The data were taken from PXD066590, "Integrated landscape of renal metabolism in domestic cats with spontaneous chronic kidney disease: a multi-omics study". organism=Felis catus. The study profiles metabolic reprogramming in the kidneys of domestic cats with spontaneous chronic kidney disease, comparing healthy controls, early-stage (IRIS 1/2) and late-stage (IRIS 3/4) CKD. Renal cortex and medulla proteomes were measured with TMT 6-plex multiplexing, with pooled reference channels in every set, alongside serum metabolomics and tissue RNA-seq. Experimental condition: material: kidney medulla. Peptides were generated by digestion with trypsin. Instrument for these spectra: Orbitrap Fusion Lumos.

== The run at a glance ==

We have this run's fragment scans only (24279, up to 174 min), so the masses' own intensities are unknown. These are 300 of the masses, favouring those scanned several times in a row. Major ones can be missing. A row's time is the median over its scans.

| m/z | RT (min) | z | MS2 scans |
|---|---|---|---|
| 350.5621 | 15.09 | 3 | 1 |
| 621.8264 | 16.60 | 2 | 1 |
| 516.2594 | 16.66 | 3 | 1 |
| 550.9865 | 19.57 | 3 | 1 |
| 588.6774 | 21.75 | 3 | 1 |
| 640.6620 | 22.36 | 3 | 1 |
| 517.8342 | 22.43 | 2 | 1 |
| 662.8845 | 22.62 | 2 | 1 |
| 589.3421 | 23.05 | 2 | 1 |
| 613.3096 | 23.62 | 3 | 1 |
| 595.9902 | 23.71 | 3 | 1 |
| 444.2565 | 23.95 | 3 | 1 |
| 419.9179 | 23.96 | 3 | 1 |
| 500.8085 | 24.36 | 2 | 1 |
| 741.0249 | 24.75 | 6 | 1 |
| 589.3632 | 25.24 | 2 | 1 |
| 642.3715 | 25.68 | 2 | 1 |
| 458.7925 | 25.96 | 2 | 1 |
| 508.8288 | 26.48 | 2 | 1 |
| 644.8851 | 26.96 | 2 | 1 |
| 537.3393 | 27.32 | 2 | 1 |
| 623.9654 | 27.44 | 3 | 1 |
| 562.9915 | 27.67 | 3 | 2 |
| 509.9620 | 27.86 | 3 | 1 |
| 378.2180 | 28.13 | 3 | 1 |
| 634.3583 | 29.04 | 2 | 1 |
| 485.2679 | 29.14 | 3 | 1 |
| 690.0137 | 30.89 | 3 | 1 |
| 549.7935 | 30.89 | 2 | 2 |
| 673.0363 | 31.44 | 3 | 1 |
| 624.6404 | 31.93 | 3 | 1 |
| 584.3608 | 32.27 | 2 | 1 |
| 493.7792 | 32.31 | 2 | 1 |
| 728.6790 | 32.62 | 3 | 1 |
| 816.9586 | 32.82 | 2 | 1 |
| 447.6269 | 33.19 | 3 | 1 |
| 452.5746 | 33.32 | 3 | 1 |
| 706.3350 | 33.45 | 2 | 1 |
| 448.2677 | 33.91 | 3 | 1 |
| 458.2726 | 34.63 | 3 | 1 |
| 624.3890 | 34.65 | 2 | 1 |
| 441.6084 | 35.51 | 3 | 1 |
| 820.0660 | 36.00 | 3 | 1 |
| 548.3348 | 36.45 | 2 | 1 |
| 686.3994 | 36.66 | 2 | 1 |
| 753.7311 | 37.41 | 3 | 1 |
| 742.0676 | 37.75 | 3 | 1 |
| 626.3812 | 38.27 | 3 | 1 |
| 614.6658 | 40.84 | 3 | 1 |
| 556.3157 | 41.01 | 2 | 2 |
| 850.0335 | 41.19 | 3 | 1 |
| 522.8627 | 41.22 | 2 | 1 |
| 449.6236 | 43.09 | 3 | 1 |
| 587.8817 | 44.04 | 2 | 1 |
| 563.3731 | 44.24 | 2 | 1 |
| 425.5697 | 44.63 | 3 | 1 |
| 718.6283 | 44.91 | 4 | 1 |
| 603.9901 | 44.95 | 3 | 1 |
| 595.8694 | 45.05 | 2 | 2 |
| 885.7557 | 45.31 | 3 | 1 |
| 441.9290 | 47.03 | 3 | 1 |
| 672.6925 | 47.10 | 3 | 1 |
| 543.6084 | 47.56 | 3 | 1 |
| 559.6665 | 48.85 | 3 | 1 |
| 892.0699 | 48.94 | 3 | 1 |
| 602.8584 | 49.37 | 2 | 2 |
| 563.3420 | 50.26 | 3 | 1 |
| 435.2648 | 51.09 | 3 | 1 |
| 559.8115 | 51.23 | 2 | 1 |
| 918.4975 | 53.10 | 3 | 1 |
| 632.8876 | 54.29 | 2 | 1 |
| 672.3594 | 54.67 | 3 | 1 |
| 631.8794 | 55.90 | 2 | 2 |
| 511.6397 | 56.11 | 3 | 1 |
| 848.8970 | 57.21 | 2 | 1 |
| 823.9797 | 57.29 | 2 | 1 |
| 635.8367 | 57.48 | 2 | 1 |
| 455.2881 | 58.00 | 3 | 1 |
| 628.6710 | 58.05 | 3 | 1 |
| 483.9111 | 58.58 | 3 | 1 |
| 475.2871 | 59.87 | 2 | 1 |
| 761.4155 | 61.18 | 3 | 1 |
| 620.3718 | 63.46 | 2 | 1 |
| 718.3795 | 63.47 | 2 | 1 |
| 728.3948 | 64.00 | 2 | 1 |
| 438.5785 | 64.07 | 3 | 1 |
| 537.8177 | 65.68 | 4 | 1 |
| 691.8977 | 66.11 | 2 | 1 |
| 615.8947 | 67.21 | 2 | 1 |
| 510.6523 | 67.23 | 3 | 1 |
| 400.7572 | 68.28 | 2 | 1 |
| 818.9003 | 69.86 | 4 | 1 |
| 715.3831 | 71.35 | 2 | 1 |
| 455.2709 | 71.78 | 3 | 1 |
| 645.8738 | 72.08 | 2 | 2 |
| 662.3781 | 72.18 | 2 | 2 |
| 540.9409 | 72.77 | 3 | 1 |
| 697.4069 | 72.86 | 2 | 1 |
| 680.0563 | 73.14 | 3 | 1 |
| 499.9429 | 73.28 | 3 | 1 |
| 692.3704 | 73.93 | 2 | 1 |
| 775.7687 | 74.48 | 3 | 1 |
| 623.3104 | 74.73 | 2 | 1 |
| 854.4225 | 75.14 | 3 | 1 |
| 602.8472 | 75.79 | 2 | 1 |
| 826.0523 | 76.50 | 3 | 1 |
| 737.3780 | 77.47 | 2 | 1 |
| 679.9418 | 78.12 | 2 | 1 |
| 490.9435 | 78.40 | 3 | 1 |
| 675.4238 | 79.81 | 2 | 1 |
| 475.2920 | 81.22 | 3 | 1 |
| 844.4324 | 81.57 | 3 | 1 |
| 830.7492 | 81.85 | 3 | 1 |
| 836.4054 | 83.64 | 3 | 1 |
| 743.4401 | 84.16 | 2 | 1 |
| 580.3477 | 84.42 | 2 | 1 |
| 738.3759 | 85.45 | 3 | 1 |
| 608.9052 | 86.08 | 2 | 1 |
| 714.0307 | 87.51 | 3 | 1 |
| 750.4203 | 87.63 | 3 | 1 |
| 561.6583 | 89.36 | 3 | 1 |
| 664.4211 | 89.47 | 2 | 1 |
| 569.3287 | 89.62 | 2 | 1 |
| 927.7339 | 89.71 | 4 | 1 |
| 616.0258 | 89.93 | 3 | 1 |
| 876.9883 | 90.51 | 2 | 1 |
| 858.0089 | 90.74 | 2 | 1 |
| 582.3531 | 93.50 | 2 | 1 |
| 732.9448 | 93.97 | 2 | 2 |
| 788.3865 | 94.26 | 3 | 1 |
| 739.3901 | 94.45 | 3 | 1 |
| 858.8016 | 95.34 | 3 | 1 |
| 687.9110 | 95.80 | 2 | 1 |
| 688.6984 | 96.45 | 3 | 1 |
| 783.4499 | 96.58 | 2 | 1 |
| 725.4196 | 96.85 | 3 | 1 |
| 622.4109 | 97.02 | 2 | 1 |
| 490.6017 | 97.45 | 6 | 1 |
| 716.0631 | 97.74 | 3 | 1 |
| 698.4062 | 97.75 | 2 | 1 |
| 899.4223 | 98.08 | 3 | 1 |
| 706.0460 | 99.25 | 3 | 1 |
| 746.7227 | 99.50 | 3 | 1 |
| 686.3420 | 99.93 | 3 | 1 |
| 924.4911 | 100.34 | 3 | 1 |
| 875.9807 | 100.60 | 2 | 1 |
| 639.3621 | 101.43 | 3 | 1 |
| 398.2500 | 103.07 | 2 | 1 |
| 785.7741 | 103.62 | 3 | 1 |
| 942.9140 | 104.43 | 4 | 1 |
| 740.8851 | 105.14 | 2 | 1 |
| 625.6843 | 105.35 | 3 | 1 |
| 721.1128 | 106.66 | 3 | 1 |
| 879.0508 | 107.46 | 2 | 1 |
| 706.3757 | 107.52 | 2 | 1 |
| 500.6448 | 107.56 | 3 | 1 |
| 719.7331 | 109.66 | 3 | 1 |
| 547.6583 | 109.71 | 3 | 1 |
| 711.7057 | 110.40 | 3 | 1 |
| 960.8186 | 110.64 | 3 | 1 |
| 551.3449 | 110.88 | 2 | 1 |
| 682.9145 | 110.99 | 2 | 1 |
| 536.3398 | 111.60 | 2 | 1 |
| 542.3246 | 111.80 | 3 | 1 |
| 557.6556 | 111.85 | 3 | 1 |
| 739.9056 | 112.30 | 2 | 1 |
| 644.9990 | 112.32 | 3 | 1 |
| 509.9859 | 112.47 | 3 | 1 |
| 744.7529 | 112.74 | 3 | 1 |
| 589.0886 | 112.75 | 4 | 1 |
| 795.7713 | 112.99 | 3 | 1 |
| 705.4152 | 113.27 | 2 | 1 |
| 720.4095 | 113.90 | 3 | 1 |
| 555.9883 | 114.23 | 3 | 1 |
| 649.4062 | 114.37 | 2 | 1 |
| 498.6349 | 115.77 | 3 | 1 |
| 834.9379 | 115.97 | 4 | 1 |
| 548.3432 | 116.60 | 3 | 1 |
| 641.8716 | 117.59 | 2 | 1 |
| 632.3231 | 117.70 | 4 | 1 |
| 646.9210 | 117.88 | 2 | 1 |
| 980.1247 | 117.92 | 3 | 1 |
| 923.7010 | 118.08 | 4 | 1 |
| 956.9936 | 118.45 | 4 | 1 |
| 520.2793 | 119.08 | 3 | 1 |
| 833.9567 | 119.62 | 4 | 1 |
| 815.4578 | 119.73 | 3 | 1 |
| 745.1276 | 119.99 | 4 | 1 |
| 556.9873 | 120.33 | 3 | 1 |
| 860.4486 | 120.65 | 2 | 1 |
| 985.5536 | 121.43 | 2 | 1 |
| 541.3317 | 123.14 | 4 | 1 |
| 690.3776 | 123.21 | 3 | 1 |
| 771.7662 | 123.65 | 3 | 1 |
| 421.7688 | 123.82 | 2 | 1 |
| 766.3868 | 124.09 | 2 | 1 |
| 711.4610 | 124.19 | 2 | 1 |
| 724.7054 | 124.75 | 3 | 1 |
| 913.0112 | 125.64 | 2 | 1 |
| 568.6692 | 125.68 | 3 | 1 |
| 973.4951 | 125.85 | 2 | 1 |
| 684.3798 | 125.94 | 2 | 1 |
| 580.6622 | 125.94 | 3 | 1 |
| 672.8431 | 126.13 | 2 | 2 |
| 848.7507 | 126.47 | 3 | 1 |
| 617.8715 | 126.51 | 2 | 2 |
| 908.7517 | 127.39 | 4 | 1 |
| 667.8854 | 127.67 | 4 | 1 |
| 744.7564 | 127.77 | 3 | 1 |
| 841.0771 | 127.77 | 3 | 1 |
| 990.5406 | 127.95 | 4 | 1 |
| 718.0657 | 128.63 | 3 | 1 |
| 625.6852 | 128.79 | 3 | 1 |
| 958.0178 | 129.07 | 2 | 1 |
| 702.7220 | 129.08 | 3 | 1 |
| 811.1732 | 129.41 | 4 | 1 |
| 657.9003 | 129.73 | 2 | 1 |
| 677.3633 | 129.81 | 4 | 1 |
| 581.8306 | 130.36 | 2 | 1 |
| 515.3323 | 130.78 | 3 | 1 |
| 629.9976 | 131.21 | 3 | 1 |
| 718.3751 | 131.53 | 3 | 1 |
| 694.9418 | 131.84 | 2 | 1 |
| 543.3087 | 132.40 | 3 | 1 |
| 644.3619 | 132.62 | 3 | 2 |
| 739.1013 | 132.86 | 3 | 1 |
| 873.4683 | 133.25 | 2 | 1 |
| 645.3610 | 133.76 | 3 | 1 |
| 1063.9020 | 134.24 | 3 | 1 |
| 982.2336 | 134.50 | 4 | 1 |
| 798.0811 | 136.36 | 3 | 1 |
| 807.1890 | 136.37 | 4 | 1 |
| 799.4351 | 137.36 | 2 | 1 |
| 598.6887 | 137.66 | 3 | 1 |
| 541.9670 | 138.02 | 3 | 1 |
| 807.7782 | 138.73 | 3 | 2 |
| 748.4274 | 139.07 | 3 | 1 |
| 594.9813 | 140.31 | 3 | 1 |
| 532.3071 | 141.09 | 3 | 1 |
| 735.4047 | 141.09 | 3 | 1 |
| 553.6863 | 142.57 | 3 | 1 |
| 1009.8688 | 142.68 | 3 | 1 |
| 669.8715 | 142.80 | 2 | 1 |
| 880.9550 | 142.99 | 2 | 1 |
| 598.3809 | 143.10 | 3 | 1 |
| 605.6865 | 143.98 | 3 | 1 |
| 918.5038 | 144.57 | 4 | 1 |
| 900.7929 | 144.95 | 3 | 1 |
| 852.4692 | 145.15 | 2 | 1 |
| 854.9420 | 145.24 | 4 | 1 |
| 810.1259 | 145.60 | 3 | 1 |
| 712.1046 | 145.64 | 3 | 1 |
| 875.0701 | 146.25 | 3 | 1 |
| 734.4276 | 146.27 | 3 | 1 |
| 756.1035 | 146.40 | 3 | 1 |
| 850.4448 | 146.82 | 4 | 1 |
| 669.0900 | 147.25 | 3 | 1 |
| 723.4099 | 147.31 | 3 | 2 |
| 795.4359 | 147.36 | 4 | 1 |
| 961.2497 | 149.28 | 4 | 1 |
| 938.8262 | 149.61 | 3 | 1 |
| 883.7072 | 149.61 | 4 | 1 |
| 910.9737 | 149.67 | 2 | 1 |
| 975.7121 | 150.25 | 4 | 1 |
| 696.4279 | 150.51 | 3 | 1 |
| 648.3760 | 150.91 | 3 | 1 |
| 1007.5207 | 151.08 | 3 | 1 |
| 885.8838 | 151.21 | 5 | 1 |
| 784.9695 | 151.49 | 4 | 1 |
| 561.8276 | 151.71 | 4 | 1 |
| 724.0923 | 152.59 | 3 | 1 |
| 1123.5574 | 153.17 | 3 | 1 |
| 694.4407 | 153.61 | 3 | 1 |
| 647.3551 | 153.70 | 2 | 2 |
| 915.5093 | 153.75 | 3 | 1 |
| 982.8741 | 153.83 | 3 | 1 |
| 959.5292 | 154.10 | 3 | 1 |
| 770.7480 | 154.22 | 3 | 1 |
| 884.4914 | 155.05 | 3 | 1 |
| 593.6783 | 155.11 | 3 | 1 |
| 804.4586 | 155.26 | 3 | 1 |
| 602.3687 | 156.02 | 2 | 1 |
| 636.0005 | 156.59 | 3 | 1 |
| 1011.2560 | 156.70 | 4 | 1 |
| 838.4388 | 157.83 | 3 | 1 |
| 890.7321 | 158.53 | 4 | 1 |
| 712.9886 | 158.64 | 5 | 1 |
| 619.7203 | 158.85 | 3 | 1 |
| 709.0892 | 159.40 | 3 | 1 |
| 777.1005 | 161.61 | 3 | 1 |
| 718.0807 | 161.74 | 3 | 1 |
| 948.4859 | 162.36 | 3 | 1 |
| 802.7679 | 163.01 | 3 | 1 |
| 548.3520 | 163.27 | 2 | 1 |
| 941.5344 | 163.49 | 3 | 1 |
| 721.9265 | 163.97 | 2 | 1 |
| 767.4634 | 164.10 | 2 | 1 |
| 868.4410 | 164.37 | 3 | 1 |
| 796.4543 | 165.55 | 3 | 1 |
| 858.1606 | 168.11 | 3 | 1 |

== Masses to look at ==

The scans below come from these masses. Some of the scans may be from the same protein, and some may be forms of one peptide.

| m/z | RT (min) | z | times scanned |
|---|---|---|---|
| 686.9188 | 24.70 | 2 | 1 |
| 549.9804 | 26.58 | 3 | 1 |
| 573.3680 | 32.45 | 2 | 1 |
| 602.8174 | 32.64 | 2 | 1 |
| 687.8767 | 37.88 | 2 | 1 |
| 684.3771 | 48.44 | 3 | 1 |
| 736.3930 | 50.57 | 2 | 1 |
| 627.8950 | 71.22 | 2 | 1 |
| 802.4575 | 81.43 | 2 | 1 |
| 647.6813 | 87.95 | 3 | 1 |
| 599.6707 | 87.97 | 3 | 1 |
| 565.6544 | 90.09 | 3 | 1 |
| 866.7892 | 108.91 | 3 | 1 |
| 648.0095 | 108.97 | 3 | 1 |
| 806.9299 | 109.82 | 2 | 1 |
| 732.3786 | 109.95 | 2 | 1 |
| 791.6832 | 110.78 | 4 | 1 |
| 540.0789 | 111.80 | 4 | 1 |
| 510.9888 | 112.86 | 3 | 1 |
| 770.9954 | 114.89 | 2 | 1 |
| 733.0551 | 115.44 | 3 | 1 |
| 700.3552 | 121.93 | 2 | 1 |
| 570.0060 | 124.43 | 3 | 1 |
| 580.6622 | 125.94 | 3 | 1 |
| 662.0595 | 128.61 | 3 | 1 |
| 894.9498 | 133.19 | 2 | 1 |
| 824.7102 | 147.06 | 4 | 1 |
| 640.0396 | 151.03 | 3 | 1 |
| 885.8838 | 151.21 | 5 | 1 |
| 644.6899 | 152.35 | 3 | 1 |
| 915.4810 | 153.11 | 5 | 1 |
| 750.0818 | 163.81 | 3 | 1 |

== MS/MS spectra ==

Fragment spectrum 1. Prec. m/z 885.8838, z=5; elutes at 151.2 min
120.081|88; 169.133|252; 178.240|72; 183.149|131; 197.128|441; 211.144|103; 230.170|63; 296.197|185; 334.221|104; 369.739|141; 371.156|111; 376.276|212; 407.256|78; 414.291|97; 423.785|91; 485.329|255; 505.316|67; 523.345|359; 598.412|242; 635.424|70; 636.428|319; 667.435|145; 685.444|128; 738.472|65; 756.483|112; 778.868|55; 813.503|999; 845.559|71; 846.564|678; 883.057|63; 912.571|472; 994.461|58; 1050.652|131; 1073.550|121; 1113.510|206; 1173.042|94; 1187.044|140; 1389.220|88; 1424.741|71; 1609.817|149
Ion assignments: immonium F 120.081, internal-VP-28 169.133, internal-PI-28 183.149, internal-VP 197.128, internal-PI 211.144, intact tag 230.170, internal-VPV 296.197, internal-PGTD 371.156, y1 376.276, b2 414.291, y5^2 423.785, b3 485.329, y2 523.345, b4 598.412, y3 636.428, b5-18 667.435, b5 685.444, b6-18 738.472, b6 756.483, b7 813.503, y5 846.564, b8 912.571, y7 1050.652, y27^3 1073.550, y22^2 1389.220, y23^2 1424.741, y27^2 1609.817
Proposed peptides:
1. [TMT6plex]-AIAISAGVPVVPGTDAPITSLHEAHEFSNTYGFPIIFK[TMT6plex] - 0.90
From: pyruvate carboxylase (PC, A0ABI8ASF2)

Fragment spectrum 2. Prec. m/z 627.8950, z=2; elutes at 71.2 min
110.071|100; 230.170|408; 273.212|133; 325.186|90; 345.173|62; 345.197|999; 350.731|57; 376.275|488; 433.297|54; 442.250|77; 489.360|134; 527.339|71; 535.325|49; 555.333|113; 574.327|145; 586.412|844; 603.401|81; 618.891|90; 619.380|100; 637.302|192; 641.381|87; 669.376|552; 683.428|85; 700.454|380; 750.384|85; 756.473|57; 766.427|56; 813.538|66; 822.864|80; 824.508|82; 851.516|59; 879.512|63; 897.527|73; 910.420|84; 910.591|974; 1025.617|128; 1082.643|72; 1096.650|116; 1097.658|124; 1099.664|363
Ion assignments: intact tag 230.170, internal-PLN 325.186, b1 345.197, y4^2 350.731, y1 376.275, b2 442.250, y2 489.360, a3 527.339, internal-PLNPI 535.325, b3 555.333, y3 586.412, prec-18^2 618.891, prec-17^2 619.380, a4 641.381, b4 669.376, y4-17 683.428, y4 700.454, b5 766.427, y5 813.538, a6 851.516, b6 879.512, y6 910.591
Proposed peptides:
1. [TMT6plex]-DPLNPIK[TMT6plex] - 0.99
From: inorganic diphosphatase (PPA1, A0ABI7YW96)

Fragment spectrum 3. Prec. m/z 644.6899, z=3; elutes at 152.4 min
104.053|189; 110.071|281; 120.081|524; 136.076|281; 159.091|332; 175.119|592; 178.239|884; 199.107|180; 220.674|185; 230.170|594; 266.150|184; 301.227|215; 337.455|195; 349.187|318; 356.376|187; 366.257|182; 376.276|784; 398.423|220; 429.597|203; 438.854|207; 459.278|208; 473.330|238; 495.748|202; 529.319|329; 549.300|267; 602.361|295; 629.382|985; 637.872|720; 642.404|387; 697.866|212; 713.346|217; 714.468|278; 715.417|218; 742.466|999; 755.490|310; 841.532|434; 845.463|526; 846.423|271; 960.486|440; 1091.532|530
Ion assignments: immonium M 104.053, immonium W 159.091, y1 175.119, intact tag 230.170, b2 459.278, y5 602.361, b4 629.382, a5 714.468, b5 742.466, b6 841.532, y7 845.463, y8 960.486, y9 1091.532
Proposed peptides:
1. [TMT6plex]-TQLGLVMDGWNSLIR - 0.99
From: Phosphatidylinositol-3-phosphatase SAC1 (SACM1L, A0ABI8ALI2)

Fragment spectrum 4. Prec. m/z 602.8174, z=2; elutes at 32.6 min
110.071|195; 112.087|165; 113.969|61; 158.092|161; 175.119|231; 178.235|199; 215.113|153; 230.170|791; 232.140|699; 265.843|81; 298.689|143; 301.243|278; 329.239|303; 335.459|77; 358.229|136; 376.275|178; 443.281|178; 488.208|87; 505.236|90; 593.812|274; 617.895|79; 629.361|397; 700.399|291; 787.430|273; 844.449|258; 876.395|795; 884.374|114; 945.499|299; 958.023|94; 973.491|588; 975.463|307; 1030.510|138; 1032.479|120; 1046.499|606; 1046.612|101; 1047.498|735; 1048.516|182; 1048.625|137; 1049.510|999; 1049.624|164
Ion assignments: immonium R-17 112.087, y1-17 158.092, y1 175.119, y2-17 215.113, intact tag 230.170, y2 232.140, a1 301.243, b1 329.239, b3 443.281, y5-17 488.208, y5 505.236, prec-18^2 593.812, b4 629.361, b5 700.399, b6 787.430, b7 844.449, y9 876.395, a8 945.499, b8 973.491, b9 1030.510
Proposed peptides:
1. [TMT6plex]-VGGWASGEGR - 0.99
From: 4-hydroxy-2-oxoglutarate aldolase, mitochondrial (HOGA1, A0ABI7Y803)

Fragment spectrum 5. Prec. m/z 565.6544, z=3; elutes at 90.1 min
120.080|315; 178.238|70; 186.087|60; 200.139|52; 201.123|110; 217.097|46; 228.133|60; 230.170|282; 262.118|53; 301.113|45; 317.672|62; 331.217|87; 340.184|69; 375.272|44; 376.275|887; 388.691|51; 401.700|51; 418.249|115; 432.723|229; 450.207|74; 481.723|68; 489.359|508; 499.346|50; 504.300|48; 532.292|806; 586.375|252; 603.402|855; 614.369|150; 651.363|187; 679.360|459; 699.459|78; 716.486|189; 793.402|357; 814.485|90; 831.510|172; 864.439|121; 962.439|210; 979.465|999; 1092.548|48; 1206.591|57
Ion assignments: immonium F 120.080, internal-NA 186.087, internal-IN-28 200.139, internal-IN 228.133, intact tag 230.170, internal-NF 262.118, internal-NAD 301.113, b1 331.217, y1 376.275, b2 418.249, y2 489.359, a3 504.300, b3 532.292, y3-17 586.375, y3 603.402, a4 651.363, b4 679.360, y4-17 699.459, y4 716.486, b5 793.402, y5-17 814.485, y5 831.510, b6 864.439, b7-17 962.439, b7 979.465, b8 1092.548, b9 1206.591
Proposed peptides:
1. [TMT6plex]-TSNFNADINLK[TMT6plex] - 0.99
From: Complement component C9 (C9, A0ABI8A5A3)

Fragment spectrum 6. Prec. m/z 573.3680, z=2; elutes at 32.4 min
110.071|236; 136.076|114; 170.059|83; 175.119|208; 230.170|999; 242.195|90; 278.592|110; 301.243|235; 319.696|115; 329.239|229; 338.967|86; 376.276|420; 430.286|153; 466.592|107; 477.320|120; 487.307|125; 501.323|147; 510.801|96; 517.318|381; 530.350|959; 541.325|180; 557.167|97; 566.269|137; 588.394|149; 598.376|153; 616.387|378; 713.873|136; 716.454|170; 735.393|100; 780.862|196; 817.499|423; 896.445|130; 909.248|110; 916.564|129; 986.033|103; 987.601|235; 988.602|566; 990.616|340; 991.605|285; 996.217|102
Ion assignments: intact tag 230.170, a1 301.243, b1 329.239, y1 376.276, b2 430.286, b3 517.318, y3 530.350, a4 588.394, b4-18 598.376, b4 616.387, y5 716.454, y6 817.499
Proposed peptides:
1. [TMT6plex]-VTSVPGK[TMT6plex] - 0.60
From: E3 ligase CCCH-type zinc finger domain-containing protein (ZC3H18, A0ABI7WDV8), if the peptide is right

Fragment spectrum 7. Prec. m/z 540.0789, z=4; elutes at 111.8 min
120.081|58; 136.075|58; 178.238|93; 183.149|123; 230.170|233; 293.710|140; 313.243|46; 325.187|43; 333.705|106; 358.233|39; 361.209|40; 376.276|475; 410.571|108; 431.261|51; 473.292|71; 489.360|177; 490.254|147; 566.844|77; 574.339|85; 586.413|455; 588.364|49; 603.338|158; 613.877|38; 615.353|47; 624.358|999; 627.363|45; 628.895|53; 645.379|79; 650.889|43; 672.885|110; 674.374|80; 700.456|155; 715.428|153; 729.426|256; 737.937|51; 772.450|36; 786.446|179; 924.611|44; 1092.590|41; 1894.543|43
Relative to scan 2, the neutral mass is about 902.51 Da heavier. Shared peaks include scan 2's y1, y2, y3 and y4.
Ion assignments: intact tag 230.170, y3^2 293.710, internal-PLN 325.187, b1 361.209, y1 376.276, internal-K[TMT6plex]D 473.292, y2 489.360, b2 490.254, b6^2 566.844, internal-TK[TMT6plex]D 574.339, y3 586.413, b3 603.338, b7-18^2 615.353, b7^2 624.358, internal-ATK[TMT6plex]D 645.379, b8^2 672.885, b4 674.374, y4 700.456, b9^2 729.426, b10^2 786.446
Proposed peptides:
1. [TMT6plex]-MEIATK[TMT6plex]DPLNPIK[TMT6plex] - 0.99
From: inorganic diphosphatase (PPA1, A0ABI7YW96)

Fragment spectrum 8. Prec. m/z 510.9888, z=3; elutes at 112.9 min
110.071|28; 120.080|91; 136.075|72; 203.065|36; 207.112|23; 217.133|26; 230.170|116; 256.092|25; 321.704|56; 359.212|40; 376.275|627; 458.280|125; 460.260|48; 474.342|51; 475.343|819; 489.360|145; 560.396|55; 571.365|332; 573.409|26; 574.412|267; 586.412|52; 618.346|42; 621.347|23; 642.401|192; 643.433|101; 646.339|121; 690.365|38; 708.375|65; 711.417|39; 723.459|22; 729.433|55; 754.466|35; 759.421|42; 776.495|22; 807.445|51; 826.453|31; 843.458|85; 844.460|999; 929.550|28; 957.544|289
Ion assignments: internal-SD 203.065, intact tag 230.170, b1 359.212, y1 376.275, b2 458.280, y2 475.343, b3 571.365, y3 574.412, b4 642.401, b5-18 711.417, b5 729.433, b6-18 826.453, b6 844.460, a7 929.550, b7 957.544
Proposed peptides:
1. [TMT6plex]-EVLASDLVVK[TMT6plex] - 0.99
From: proton-translocating NAD(P)(+) transhydrogenase (NNT, A0ABI7ZK95)

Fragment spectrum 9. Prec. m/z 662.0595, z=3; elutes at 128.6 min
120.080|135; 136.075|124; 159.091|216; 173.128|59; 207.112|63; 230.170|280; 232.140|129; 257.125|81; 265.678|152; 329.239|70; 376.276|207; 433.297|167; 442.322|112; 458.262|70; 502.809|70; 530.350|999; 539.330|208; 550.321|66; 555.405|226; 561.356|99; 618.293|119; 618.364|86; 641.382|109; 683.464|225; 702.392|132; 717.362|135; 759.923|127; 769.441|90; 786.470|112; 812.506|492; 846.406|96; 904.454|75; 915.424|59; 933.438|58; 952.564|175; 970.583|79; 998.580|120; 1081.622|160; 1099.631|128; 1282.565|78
Ion assignments: immonium W 159.091, intact tag 230.170, internal-QQ 257.125, y3^2 265.678, b1 329.239, y1 376.276, y2 433.297, b2 442.322, y3 530.350, b3 555.405, y4-17 641.382, b4 683.464, y5-17 769.441, y5 786.470, b5 812.506, b6 998.580, b7-18 1081.622, b7 1099.631
Proposed peptides:
1. [TMT6plex]-VLIQEWTVQQPGK[TMT6plex] - 0.99
From: von Willebrand factor (VWF, A0ABI7ZWC1)

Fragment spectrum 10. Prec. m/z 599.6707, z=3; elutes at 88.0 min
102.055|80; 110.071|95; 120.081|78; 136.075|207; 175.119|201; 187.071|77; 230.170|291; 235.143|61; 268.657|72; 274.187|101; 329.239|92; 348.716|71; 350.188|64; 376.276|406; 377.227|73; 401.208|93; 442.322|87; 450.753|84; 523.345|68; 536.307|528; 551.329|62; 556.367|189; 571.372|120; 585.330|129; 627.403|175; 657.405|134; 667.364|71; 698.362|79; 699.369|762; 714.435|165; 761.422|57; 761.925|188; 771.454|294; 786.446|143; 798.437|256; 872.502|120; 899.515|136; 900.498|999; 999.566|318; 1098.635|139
Ion assignments: immonium E 102.055, immonium Y 136.075, internal-GE 187.071, intact tag 230.170, y2^2 268.657, y3^2 350.188, y1 376.276, b2 442.322, y2 536.307, b3 556.367, b4 627.403, y3 699.369, b5 714.435, b6 771.454, y4 798.437, a7 872.502, b7 900.498, b8 999.566, b9 1098.635
Proposed peptides:
1. [TMT6plex]-LVNASGEVVYC[Carbamidomethyl]K[TMT6plex] - 0.99
From: Catalase (CAT, A0ABI7Z787)

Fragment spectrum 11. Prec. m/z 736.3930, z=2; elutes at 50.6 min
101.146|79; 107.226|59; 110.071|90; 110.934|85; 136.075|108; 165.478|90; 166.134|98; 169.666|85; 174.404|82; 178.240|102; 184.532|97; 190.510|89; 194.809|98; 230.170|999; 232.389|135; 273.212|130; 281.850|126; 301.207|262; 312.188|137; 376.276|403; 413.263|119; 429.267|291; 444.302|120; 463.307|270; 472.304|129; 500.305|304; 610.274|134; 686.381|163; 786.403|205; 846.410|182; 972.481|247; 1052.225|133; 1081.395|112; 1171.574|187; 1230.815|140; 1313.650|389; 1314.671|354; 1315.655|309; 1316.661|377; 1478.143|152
Ion assignments: immonium Y 136.075, intact tag 230.170, a1 273.212, b1 301.207, y1 376.276, b2 429.267, y2 463.307, a3 472.304, b3 500.305, b4 686.381, y4 786.403, b5 846.410, y5 972.481, y7 1171.574
Proposed peptides:
1. [TMT6plex]-AQAWC[Carbamidomethyl]YSK[TMT6plex] - 0.99
From: Ras-related protein Rab-7a (RAB7A, A0ABI7WWQ7)

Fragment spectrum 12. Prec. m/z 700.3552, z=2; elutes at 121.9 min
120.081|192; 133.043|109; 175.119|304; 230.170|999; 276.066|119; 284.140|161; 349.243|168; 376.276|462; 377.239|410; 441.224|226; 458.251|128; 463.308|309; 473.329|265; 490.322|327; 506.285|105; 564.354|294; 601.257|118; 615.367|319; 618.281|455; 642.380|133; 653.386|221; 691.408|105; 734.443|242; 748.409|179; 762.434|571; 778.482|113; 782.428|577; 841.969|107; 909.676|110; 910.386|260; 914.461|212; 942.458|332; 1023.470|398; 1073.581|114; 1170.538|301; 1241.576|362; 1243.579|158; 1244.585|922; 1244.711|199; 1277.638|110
Ion assignments: immonium F 120.081, immonium C(cam) 133.043, y1 175.119, intact tag 230.170, a1 349.243, b1 377.239, y3-17 441.224, y3 458.251, b2 490.322, y4-17 601.257, y4 618.281, b3 653.386, b4 782.428, y6 910.386, a5 914.461, b5 942.458, y7 1023.470
Proposed peptides:
1. [TMT6plex]-FLYEC[Carbamidomethyl]PWR - 0.99
From: pyruvate carboxylase (PC, A0ABI8ASF2)

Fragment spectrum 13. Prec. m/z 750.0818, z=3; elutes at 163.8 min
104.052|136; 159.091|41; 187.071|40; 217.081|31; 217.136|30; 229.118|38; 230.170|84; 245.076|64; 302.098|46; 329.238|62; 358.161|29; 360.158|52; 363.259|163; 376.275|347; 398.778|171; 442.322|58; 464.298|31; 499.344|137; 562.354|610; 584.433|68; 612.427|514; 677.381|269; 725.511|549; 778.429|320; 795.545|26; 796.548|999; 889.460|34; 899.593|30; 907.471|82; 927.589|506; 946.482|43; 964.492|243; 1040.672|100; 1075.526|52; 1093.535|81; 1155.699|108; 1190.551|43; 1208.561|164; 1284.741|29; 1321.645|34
Ion assignments: immonium M 104.052, immonium W 159.091, internal-EG 187.071, internal-TD 217.081, internal-ID 229.118, intact tag 230.170, internal-DE 245.076, internal-DEG 302.098, b1 329.238, internal-IDE 358.161, internal-MID 360.158, y1 376.275, b2 442.322, b3 499.344, y2 562.354, a4 584.433, b4 612.427, y3 677.381, b5 725.511, y4 778.429, b6 796.548, y5-18 889.460, a7 899.593, y5 907.471, b7 927.589, y6-18 946.482, y6 964.492, b8 1040.672, y7-18 1075.526, y7 1093.535, b9 1155.699, y8-18 1190.551, y8 1208.561, b10 1284.741, y9 1321.645
Proposed peptides:
1. [TMT6plex]-VLGILAMIDEGETDWK[TMT6plex] - 0.99
From: inorganic diphosphatase (PPA1, A0ABI7YW96)

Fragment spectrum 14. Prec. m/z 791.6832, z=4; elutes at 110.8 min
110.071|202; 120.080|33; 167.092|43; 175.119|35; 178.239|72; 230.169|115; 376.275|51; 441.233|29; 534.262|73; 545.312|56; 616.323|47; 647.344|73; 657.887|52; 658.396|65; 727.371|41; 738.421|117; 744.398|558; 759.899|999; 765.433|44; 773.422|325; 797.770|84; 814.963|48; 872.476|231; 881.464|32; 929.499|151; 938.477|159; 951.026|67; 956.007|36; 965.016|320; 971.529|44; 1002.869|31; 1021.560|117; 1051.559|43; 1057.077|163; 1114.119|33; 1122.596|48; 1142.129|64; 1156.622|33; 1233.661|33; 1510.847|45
Ion assignments: immonium H 110.071, y1 175.119, intact tag 230.169, y9^2 441.233, y6 534.262, b3 545.312, y7 647.344, b8^2 657.887, b4 658.396, y8-17 727.371, y8 744.398, b10^2 765.433, b5 773.422, y23^3 797.770, b11^2 814.963, b12^2 872.476, y9 881.464, b14^2 929.499, y10 938.477, b15-18^2 956.007, b15^2 965.016, b16^2 1021.560, y11 1051.559, b17^2 1057.077, y12 1122.596, b19^2 1142.129
Proposed peptides:
1. [TMT6plex]-SLDLDPSK[TMT6plex]TNVN[Deamidated]GGAIALGHPLGGSGTR - 0.98
From: Acetyl-CoA acyltransferase 2 (ACAA2, A0ABI7Y556)

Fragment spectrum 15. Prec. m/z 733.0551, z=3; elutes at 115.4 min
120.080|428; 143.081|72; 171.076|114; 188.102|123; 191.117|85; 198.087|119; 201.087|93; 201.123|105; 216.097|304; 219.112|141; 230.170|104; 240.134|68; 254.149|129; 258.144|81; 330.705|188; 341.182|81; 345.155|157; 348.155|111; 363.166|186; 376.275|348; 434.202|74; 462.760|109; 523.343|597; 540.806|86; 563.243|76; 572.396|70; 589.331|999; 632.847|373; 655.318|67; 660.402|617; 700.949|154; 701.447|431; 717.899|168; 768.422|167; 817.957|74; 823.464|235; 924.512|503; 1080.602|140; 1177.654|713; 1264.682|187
Ion assignments: immonium F 120.080, a2 188.102, internal-FA-28 191.117, b2-18 198.087, internal-AE 201.087, internal-VT 201.123, b2 216.097, internal-FA 219.112, intact tag 230.170, internal-VTG-18 240.134, internal-PGV 254.149, internal-VTG 258.144, y3^2 330.705, internal-SPGV 341.182, b3-18 345.155, internal-FAE 348.155, b3 363.166, y1 376.275, b4 434.202, y5^2 462.760, y2 523.343, y7^2 540.806, b5 563.243, y8^2 589.331, y9^2 632.847, internal-PGVTYH 655.318, y3 660.402, y11^2 717.899, y12^2 768.422, y13^2 817.957, y4 823.464, y5 924.512, y7 1080.602, y8 1177.654, y9 1264.682
Proposed peptides:
1. NTFAEVTGLSPGVTYHFK[TMT6plex] - 0.99
From: Fibronectin (FN1, A0ABI7ZUC0)

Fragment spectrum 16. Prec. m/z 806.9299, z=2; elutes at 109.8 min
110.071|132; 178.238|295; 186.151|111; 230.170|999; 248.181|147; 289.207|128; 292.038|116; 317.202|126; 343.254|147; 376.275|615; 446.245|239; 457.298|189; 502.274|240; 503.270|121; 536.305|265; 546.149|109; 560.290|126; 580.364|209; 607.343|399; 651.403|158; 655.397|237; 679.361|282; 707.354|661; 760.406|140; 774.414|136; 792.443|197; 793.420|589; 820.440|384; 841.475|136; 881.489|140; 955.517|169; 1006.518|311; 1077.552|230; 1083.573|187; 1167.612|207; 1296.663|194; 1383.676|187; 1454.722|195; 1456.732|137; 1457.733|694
Ion assignments: intact tag 230.170, a1 289.207, b1 317.202, y1 376.275, b2 446.245, b3 503.270, y2 536.305, b4 560.290, y3 607.343, a5 679.361, b5 707.354, a6 792.443, y4 793.420, b6 820.440, b7 1006.518, b8 1077.552, y8 1167.612, y9 1296.663
Proposed peptides:
1. [TMT6plex]-SEGGFIWAC[Carbamidomethyl]K[TMT6plex] - 0.99
From: Isocitrate dehydrogenase [NADP] (IDH1, A0ABI7YFB6)

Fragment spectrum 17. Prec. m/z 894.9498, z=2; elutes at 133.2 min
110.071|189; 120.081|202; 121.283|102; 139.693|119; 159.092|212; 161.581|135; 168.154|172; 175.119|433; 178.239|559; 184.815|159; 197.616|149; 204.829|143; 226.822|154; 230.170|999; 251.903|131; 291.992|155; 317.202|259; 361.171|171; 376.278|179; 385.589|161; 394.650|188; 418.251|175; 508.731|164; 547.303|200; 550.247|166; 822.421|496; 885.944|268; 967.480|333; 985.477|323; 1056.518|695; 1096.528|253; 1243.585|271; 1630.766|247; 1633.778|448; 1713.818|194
Ion assignments: immonium F 120.081, immonium W 159.092, y1 175.119, intact tag 230.170, b1 317.202, b2 418.251, y4 547.303, b5 822.421, prec-18^2 885.944, y7 967.480, b6 985.477, b7 1056.518, y8 1096.528, y9 1243.585
Proposed peptides:
1. [TMT6plex]-STQFEYAWC[Carbamidomethyl]LVR - 0.99
From: Fission, mitochondrial 1 (FIS1, A0ABI7W8W4)

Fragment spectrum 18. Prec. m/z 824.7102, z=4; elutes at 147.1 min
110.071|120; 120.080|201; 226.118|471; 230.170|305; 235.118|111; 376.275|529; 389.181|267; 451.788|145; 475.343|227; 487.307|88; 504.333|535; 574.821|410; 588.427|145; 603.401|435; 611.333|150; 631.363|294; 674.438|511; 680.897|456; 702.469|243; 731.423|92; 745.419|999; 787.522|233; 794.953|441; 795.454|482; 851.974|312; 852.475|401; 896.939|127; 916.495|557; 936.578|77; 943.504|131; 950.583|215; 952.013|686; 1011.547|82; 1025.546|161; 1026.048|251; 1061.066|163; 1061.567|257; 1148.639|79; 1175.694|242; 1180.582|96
Ion assignments: immonium F 120.080, internal-PQ 226.118, intact tag 230.170, y1 376.275, internal-PQY 389.181, b4^2 451.788, y2-17 487.307, y2 504.333, b6^2 574.821, y3 603.401, b7^2 631.363, y4 674.438, b8^2 680.897, b9^2 745.419, y5 787.522, b10^2 794.953, b10^2 13C 795.454, b11^2 851.974, b11^2 13C 852.475, b12^2 916.495, b13-17^2 943.504, y6 950.583, b13^2 952.013, b14^2 1025.546, b14^2 13C 1026.048, b15^2 1061.066, b15^2 13C 1061.567, b6 1148.639, y8 1175.694
Proposed peptides:
1. [TMT6plex]-SLK[TMT6plex]DMDLVEVNEAFAPQYLAVQK[TMT6plex] - 0.99
From: Acetyl-CoA acyltransferase 2 (ACAA2, A0ABI7Y556)

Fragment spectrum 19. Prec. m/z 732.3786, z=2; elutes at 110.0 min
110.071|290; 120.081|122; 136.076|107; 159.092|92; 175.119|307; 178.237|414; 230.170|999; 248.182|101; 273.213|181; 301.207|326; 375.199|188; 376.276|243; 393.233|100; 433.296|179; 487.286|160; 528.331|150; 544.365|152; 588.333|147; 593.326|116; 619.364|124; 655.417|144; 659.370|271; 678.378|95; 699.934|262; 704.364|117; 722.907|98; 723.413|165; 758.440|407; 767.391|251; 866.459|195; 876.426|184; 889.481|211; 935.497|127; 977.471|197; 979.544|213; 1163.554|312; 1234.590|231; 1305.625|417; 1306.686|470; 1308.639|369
Ion assignments: immonium W 159.092, y1 175.119, intact tag 230.170, a1 273.213, b1 301.207, y3 375.199, b2 487.286, b3 588.333, b4 659.370, b5 758.440, y8 876.426, b6 889.481, y9 977.471, y10 1163.554
Proposed peptides:
1. [TMT6plex]-AWTAVMAEAER - 0.99
From: Protein kinase C and casein kinase substrate in neurons 2 (PACSIN2, A0ABI7Y6R8)

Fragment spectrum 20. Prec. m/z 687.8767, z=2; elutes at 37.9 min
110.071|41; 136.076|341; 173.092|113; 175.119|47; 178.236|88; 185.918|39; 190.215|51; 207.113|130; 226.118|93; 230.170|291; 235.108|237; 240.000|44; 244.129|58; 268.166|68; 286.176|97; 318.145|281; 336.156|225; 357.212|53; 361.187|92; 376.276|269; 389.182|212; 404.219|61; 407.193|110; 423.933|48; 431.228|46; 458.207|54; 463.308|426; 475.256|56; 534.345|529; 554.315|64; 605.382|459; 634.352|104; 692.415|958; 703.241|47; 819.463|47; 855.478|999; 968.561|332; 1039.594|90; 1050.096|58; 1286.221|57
Ion assignments: immonium Y 136.076, internal-AT 173.092, a2 207.113, internal-ATA-18 226.118, intact tag 230.170, b2 235.108, internal-ATA 244.129, internal-TAL-18 268.166, internal-TAL 286.176, b3-18 318.145, b3 336.156, internal-ATAL 357.212, y1 376.276, b4-18 389.182, b4 407.193, y2 463.308, y3 534.345, y4 605.382, y5 692.415, y6 855.478, y7 968.561, y8 1039.594
Proposed peptides:
1. YATALYSAASK[TMT6plex] - 0.99
From: ATP synthase peripheral stalk subunit OSCP, mitochondrial (ATP5PO, A0ABI7YNG7)

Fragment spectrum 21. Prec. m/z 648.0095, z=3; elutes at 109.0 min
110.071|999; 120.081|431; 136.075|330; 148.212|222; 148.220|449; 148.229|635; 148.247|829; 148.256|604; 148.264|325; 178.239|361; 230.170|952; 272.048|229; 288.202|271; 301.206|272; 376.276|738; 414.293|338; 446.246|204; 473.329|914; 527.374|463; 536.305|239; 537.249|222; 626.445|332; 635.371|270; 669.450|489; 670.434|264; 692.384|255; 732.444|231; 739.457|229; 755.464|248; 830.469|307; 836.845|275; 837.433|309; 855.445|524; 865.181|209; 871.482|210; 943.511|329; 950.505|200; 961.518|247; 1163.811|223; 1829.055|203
Ion assignments: immonium H 110.071, immonium F 120.081, immonium Y 136.075, intact tag 230.170, y1 376.276, b2 446.246, y2 536.305, y3 635.371, b4 692.384, y5 837.433, b5 855.445, y6 950.505
Proposed peptides:
1. [TMT6plex]-TN[Deamidated]FVYHLSDVC[Carbamidomethyl]K[TMT6plex] - 0.98
From: Joining chain of multimeric IgA and IgM (AK6, A0ABI7X8W1)

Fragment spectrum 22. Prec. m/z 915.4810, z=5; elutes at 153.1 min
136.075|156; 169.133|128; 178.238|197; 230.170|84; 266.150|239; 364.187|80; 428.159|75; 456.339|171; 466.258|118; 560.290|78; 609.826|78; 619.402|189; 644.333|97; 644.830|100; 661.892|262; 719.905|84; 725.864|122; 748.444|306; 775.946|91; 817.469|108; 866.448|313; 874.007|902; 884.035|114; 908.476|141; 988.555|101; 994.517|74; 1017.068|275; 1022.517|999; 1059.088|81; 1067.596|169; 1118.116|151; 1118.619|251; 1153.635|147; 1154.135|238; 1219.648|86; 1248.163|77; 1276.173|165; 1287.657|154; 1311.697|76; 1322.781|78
Ion assignments: immonium Y 136.075, intact tag 230.170, internal-SYI 364.187, b2 456.339, b3 619.402, y9^2 661.892, b4 748.444, y11^2 775.946, y7 866.448, y13^2 874.007, b5 908.476, y15^2 988.555, a6 994.517, y16^2 1017.068, b6 1022.517, y17-17^2 1059.088, y17^2 1067.596, y18^2 1118.116, y18^2 13C 1118.619, y19^2 1153.635, y19^2 13C 1154.135, y22^2 1276.173, b9-18 1287.657, y23^2 1311.697, y9 1322.781
Proposed peptides:
1. [TMT6plex]-LLYEC[Carbamidomethyl]NPVSYIIEQAGGMATTGTQPVLDVK[TMT6plex]PESIHQR - 0.90
From: Fructose-1,6-bisphosphatase isozyme 2 (FBP2, A0ABI7WG32)

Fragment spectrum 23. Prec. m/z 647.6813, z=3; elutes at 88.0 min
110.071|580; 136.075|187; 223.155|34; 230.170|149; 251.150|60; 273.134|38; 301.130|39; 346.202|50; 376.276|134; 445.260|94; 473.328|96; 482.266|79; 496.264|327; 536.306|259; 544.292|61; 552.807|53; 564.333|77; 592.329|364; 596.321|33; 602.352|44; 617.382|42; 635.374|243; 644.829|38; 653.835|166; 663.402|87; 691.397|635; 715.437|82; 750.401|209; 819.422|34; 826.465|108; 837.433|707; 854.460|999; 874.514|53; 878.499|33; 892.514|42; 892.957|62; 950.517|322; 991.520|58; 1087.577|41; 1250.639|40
Against scan 21, this peptide measures about 0.98 Da lighter. Recurring here: that scan's y1, y2, y3, y5 and y6. Moved by the same mass: that scan's b2 to 445.260, b4 to 691.397, b5 to 854.460.
Ion assignments: immonium H 110.071, immonium Y 136.075, internal-HL-28 223.155, intact tag 230.170, internal-HL 251.150, internal-YH-28 273.134, internal-YH 301.130, y1 376.276, b2 445.260, b6^2 496.264, y2 536.306, y7^2 544.292, b7^2 552.807, a3 564.333, b3 592.329, b8^2 596.321, y3 635.374, b9-18^2 644.829, b9^2 653.835, a4 663.402, b4 691.397, y4 750.401, y5-18 819.422, a5 826.465, y5 837.433, b5 854.460, y6 950.517, b6 991.520, y7 1087.577, y8 1250.639
Proposed peptides:
1. [TMT6plex]-TNFVYHLSDVC[Carbamidomethyl]K[TMT6plex] - 0.99
From: Joining chain of multimeric IgA and IgM (AK6, A0ABI7X8W1)

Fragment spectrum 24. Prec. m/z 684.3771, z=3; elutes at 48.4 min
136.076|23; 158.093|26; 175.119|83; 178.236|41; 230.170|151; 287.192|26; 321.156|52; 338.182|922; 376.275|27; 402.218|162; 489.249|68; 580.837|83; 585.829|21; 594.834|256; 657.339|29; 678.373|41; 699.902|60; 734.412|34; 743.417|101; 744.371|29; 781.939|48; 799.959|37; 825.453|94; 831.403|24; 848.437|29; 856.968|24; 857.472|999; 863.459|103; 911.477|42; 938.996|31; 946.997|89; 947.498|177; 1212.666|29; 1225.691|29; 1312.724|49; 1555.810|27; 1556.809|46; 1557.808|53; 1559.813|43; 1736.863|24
Ion assignments: immonium Y 136.076, y1-17 158.093, y1 175.119, intact tag 230.170, b1 287.192, y2-17 321.156, y2 338.182, b2 402.218, b3 489.249, b8-18^2 585.829, b8^2 594.834, b5 657.339, prec-18^3 678.373, b10^2 699.902, b11-18^2 734.412, b11^2 743.417, b6 744.371, y12^2 781.939, b12^2 799.959, y13^2 825.453, b7 831.403, b13^2 857.472, y7 863.459, b14^2 938.996
Proposed peptides:
1. [TMT6plex]-GDSPASSK[TMT6plex]PISIDYR - 0.99
From: Fibronectin (FN1, A0ABI7ZUC0)

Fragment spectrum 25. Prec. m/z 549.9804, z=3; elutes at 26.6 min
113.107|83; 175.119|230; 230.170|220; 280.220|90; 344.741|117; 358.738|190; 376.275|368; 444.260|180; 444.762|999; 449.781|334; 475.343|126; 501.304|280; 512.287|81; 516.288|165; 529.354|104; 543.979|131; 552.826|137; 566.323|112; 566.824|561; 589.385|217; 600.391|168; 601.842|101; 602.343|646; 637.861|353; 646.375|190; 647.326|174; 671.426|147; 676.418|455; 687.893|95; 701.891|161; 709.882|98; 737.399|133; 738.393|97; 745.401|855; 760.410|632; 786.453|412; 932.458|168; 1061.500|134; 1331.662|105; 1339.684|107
Ion assignments: y1 175.119, intact tag 230.170, b2^2 358.738, b4^2 444.762, b5^2 501.304, y5 516.288, prec-18^3 543.979, b6^2 566.824, b7^2 602.343, b8^2 637.861, y6 647.326, b9^2 701.891, y7 760.410, y9 932.458, y10 1061.500
Proposed peptides:
1. [TMT6plex]-K[TMT6plex]EGDLMAAQAR - 0.99
From: Lamin A/C (LMNA, A0ABI7X8D9)

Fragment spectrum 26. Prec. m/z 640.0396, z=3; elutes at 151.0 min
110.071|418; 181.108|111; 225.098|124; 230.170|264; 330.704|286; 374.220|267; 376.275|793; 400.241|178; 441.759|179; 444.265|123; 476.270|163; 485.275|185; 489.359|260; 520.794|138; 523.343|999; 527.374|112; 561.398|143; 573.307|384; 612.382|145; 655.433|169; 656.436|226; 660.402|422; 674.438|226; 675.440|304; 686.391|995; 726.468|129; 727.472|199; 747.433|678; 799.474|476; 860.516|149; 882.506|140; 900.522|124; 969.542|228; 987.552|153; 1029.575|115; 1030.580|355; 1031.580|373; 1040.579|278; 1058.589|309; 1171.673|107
Ion assignments: immonium H 110.071, internal-SH 225.098, intact tag 230.170, y3^2 330.704, y4^2 374.220, y1 376.275, b2 444.265, y2 523.343, b3 573.307, y3 660.402, b4 686.391, y4 747.433, b5 799.474, y5 860.516, b6-18 882.506, b6 900.522, b7-18 969.542, b7 987.552, b8-18 1040.579, b8 1058.589, b9 1171.673
Proposed peptides:
1. [TMT6plex]-VDELITSAISHFK[TMT6plex] - 0.99
From: Interferon induced protein with tetratricopeptide repeats 5 (IFIT5, A0ABI7WJU7)
Probably mixed in: [TMT6plex]-ILAQATSDLVNAIK[TMT6plex], charge 3, m/z 639.06; its peaks: y2 489.359, b3 527.374, b4 655.433, y4 674.438, b5 726.468, b8 1029.575

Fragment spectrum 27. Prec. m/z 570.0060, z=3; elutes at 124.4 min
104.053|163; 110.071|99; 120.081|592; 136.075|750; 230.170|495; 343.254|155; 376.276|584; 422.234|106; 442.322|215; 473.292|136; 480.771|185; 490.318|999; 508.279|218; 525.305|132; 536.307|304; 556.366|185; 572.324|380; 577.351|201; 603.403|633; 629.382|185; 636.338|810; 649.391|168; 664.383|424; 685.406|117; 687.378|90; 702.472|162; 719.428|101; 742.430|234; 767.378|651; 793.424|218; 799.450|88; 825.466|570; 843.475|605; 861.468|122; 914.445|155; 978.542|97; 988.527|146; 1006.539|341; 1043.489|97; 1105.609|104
Ion assignments: immonium Y 136.075, intact tag 230.170, b1 343.254, y1 376.276, y2-17 473.292, y2 490.318, b4 572.324, y3 603.403, b5 685.406, y4 702.472, b6 742.430, b7-18 825.466, b7 843.475, a8 978.542, b8-18 988.527, b8 1006.539, b9 1105.609
Proposed peptides:
1. [TMT6plex]-LGGDLGTYVINK[TMT6plex] - 0.99
From: Tight junction protein 2 (TJP2, A0ABI7ZKL8)

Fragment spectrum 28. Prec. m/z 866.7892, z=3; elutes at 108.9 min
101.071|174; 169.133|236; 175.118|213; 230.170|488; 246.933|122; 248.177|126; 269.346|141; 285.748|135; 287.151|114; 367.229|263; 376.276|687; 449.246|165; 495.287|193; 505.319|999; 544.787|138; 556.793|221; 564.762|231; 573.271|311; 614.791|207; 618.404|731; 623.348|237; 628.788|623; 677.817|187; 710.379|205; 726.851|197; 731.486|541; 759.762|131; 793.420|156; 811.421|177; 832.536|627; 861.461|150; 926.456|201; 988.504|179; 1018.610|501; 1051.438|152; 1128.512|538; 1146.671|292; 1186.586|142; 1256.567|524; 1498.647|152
Ion assignments: immonium Q 101.071, intact tag 230.170, b1 367.229, y1 376.276, b2 495.287, y2 505.319, b8^2 564.762, y3 618.404, b3 623.348, b9^2 628.788, b4 710.379, b11^2 726.851, y4 731.486, b5-18 793.420, b5 811.421, y5 832.536, b6 926.456, y15^2 988.504, y6 1018.610, b8 1128.512, y7 1146.671, b9 1256.567
Proposed peptides:
1. [TMT6plex]-HQQSTN[Deamidated]SDQPVQWTLLEK[TMT6plex] - 0.98
From: CD99 molecule (Xg blood group) (CD99, A0ABI7VVC1)

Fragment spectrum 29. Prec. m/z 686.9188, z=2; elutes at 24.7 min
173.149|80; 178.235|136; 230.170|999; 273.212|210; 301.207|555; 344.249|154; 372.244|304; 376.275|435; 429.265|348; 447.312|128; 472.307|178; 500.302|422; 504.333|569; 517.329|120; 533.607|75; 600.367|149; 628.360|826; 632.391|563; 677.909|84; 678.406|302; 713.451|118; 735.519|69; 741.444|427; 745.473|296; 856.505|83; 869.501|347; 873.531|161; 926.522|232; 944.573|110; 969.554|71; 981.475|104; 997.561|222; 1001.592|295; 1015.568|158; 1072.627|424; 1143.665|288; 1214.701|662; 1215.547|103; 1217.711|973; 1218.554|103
Ion assignments: intact tag 230.170, a1 273.212, b1 301.207, a2 344.249, b2 372.244, y1 376.275, b3 429.265, y2 447.312, a4 472.307, b4 500.302, y3 504.333, a5 600.367, b5 628.360, y4 632.391, prec-18^2 677.909, prec-17^2 678.406, a6 713.451, b6 741.444, y5 745.473, y6-17 856.505, b7 869.501, y6 873.531, b8 926.522, y7 944.573, b9 997.561, y8 1001.592, y9 1072.627
Proposed peptides:
1. [TMT6plex]-AAGAQIQGAK[TMT6plex] - 0.99
From: proton-translocating NAD(P)(+) transhydrogenase (NNT, A0ABI7ZK95)

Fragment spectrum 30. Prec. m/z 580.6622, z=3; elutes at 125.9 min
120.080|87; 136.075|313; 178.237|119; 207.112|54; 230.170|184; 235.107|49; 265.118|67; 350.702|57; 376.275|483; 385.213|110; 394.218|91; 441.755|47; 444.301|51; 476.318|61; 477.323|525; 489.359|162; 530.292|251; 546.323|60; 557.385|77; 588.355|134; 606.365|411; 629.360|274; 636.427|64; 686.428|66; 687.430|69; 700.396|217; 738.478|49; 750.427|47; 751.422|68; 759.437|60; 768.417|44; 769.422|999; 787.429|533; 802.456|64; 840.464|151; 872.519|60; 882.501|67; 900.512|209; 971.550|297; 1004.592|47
Ion assignments: immonium Y 136.075, internal-AY-28 207.112, intact tag 230.170, internal-AY 235.107, y1 376.275, y4^2 385.213, y2 477.323, b2 530.292, y3-18 588.355, y3 606.365, b3 629.360, b4 700.396, y4-18 751.422, a5 759.437, y4 769.422, b5 787.429, y5 840.464, a6 872.519, b6-18 882.501, b6 900.512, b7 971.550
Proposed peptides:
1. [TMT6plex]-WNVASLAYETK[TMT6plex] - 0.99
From: Complement component C9 (C9, A0ABI8A5A3)

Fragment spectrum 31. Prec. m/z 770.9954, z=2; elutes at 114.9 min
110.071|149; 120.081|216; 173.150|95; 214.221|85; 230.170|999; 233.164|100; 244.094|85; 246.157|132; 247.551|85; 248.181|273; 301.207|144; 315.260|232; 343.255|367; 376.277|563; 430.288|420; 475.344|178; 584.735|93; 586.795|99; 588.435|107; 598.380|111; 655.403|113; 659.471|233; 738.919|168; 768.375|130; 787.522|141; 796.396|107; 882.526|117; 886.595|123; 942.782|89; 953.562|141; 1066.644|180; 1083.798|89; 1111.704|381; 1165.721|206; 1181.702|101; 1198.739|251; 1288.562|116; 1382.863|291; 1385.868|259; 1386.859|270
Ion assignments: intact tag 230.170, a1 315.260, b1 343.255, y1 376.277, b2 430.288, y2 475.344, y3 588.435, b4 598.380, b5 655.403, y4 659.471, y5 787.522, b7 882.526, y6 886.595, b8 953.562, b9 1066.644, y9 1111.704, b10 1165.721, y10-17 1181.702, y10 1198.739
Proposed peptides:
1. [TMT6plex]-LSPAGVQALVK[TMT6plex] - 0.99
From: proton-translocating NAD(P)(+) transhydrogenase (NNT, A0ABI7ZK95)

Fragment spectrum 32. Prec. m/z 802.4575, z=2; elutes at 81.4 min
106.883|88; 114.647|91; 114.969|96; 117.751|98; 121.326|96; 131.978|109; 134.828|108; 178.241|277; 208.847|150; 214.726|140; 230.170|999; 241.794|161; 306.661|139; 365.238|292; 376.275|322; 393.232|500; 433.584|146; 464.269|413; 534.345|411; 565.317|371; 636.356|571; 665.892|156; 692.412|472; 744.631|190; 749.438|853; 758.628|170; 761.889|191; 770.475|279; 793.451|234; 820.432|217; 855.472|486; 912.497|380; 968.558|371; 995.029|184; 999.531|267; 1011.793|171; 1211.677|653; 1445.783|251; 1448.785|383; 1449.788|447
Relative to scan 20, the neutral mass is about 229.16 Da heavier. Shared peaks include scan 20's y1, y3, y5, y6 and y7. Moved by the same mass: scan 20's b2 to 464.269, b3 to 565.317, b4 to 636.356.
Ion assignments: intact tag 230.170, a1 365.238, y1 376.275, b1 393.232, b2 464.269, y3 534.345, b3 565.317, b4 636.356, y5 692.412, b5 749.438, prec-18^2 793.451, y6 855.472, b6 912.497, y7 968.558, b7 999.531, y10 1211.677
Proposed peptides:
1. [TMT6plex]-YATALYSAASK[TMT6plex] - 0.99
From: ATP synthase peripheral stalk subunit OSCP, mitochondrial (ATP5PO, A0ABI7YNG7)

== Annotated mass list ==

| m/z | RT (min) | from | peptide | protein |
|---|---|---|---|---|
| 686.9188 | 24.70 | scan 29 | [TMT6plex]-AAGAQIQGAK[TMT6plex] | NNT |
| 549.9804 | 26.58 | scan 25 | [TMT6plex]-K[TMT6plex]EGDLMAAQAR | LMNA |
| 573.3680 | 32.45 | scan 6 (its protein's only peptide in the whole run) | [TMT6plex]-VTSVPGK[TMT6plex] (uncertain) | ZC3H18, if the peptide is right (rests on one peptide) |
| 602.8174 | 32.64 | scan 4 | [TMT6plex]-VGGWASGEGR | HOGA1 |
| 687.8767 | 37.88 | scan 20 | YATALYSAASK[TMT6plex] | ATP5PO |
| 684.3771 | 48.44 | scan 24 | [TMT6plex]-GDSPASSK[TMT6plex]PISIDYR | FN1 |
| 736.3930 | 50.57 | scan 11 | [TMT6plex]-AQAWC[Carbamidomethyl]YSK[TMT6plex] | RAB7A |
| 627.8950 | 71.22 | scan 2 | [TMT6plex]-DPLNPIK[TMT6plex] | PPA1 |
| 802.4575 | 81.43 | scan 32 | [TMT6plex]-YATALYSAASK[TMT6plex] | ATP5PO |
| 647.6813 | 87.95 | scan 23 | [TMT6plex]-TNFVYHLSDVC[Carbamidomethyl]K[TMT6plex] | AK6 |
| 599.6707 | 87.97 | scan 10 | [TMT6plex]-LVNASGEVVYC[Carbamidomethyl]K[TMT6plex] | CAT |
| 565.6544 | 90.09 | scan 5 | [TMT6plex]-TSNFNADINLK[TMT6plex] | Complement component C9 (A0ABI8A5A3) |
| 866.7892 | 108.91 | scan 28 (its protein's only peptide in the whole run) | [TMT6plex]-HQQSTN[Deamidated]SDQPVQWTLLEK[TMT6plex] | CD99 (rests on one peptide) |
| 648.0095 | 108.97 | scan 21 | [TMT6plex]-TN[Deamidated]FVYHLSDVC[Carbamidomethyl]K[TMT6plex] | AK6 |
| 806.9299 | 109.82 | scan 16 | [TMT6plex]-SEGGFIWAC[Carbamidomethyl]K[TMT6plex] | IDH1 |
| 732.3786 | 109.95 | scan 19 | [TMT6plex]-AWTAVMAEAER | PACSIN2 |
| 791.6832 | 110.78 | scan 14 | [TMT6plex]-SLDLDPSK[TMT6plex]TNVN[Deamidated]GGAIALGHPLGGSGTR | ACAA2 |
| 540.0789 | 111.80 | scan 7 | [TMT6plex]-MEIATK[TMT6plex]DPLNPIK[TMT6plex] | PPA1 |
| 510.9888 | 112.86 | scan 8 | [TMT6plex]-EVLASDLVVK[TMT6plex] | NNT |
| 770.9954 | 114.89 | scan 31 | [TMT6plex]-LSPAGVQALVK[TMT6plex] | NNT |
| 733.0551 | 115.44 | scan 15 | NTFAEVTGLSPGVTYHFK[TMT6plex] | FN1 |
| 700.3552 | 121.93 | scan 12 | [TMT6plex]-FLYEC[Carbamidomethyl]PWR | pyruvate carboxylase (A0ABI8ASF2) |
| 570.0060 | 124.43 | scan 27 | [TMT6plex]-LGGDLGTYVINK[TMT6plex] | TJP2 |
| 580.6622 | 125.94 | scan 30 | [TMT6plex]-WNVASLAYETK[TMT6plex] | Complement component C9 (A0ABI8A5A3) |
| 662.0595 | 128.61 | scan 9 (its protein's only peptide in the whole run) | [TMT6plex]-VLIQEWTVQQPGK[TMT6plex] | VWF (rests on one peptide) |
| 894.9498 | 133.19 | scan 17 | [TMT6plex]-STQFEYAWC[Carbamidomethyl]LVR | FIS1 |
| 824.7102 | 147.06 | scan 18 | [TMT6plex]-SLK[TMT6plex]DMDLVEVNEAFAPQYLAVQK[TMT6plex] | ACAA2 |
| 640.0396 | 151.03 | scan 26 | [TMT6plex]-VDELITSAISHFK[TMT6plex] | IFIT5 |
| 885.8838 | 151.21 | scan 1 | [TMT6plex]-AIAISAGVPVVPGTDAPITSLHEAHEFSNTYGFPIIFK[TMT6plex] | pyruvate carboxylase (A0ABI8ASF2) |
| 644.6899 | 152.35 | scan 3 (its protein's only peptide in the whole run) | [TMT6plex]-TQLGLVMDGWNSLIR | SACM1L (rests on one peptide) |
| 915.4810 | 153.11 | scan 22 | [TMT6plex]-LLYEC[Carbamidomethyl]NPVSYIIEQAGGMATTGTQPVLDVK[TMT6plex]PESIHQR | FBP2 |
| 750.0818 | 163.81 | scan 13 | [TMT6plex]-VLGILAMIDEGETDWK[TMT6plex] | PPA1 |

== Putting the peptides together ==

- Scans 1 and 12: 2 peptides of pyruvate carboxylase (PC, A0ABI8ASF2). These scans cover residues 222-259 and 683-690 of its 1243 residues.
- Scans 2, 7 and 13: 3 peptides of inorganic diphosphatase (PPA1, A0ABI7YW96). These scans cover residues 58-70 and 140-155 of its 289 residues.
- Scans 5 and 30: 2 peptides of Complement component C9 (C9, A0ABI8A5A3). These scans cover residues 197-207 and 232-242 of its 562 residues.
- Scans 8, 29 and 31: 3 peptides of proton-translocating NAD(P)(+) transhydrogenase (NNT, A0ABI7ZK95). These scans cover residues 76-86 and 110-129 of its 1088 residues.
- Scans 14 and 18: 2 peptides of Acetyl-CoA acyltransferase 2 (ACAA2, A0ABI7Y556). These scans cover residues 310-360 of its 397 residues.
- Scans 15 and 24: 2 peptides of Fibronectin (FN1, A0ABI7ZUC0). These scans cover residues 959-976 and 1616-1630 of its 2475 residues.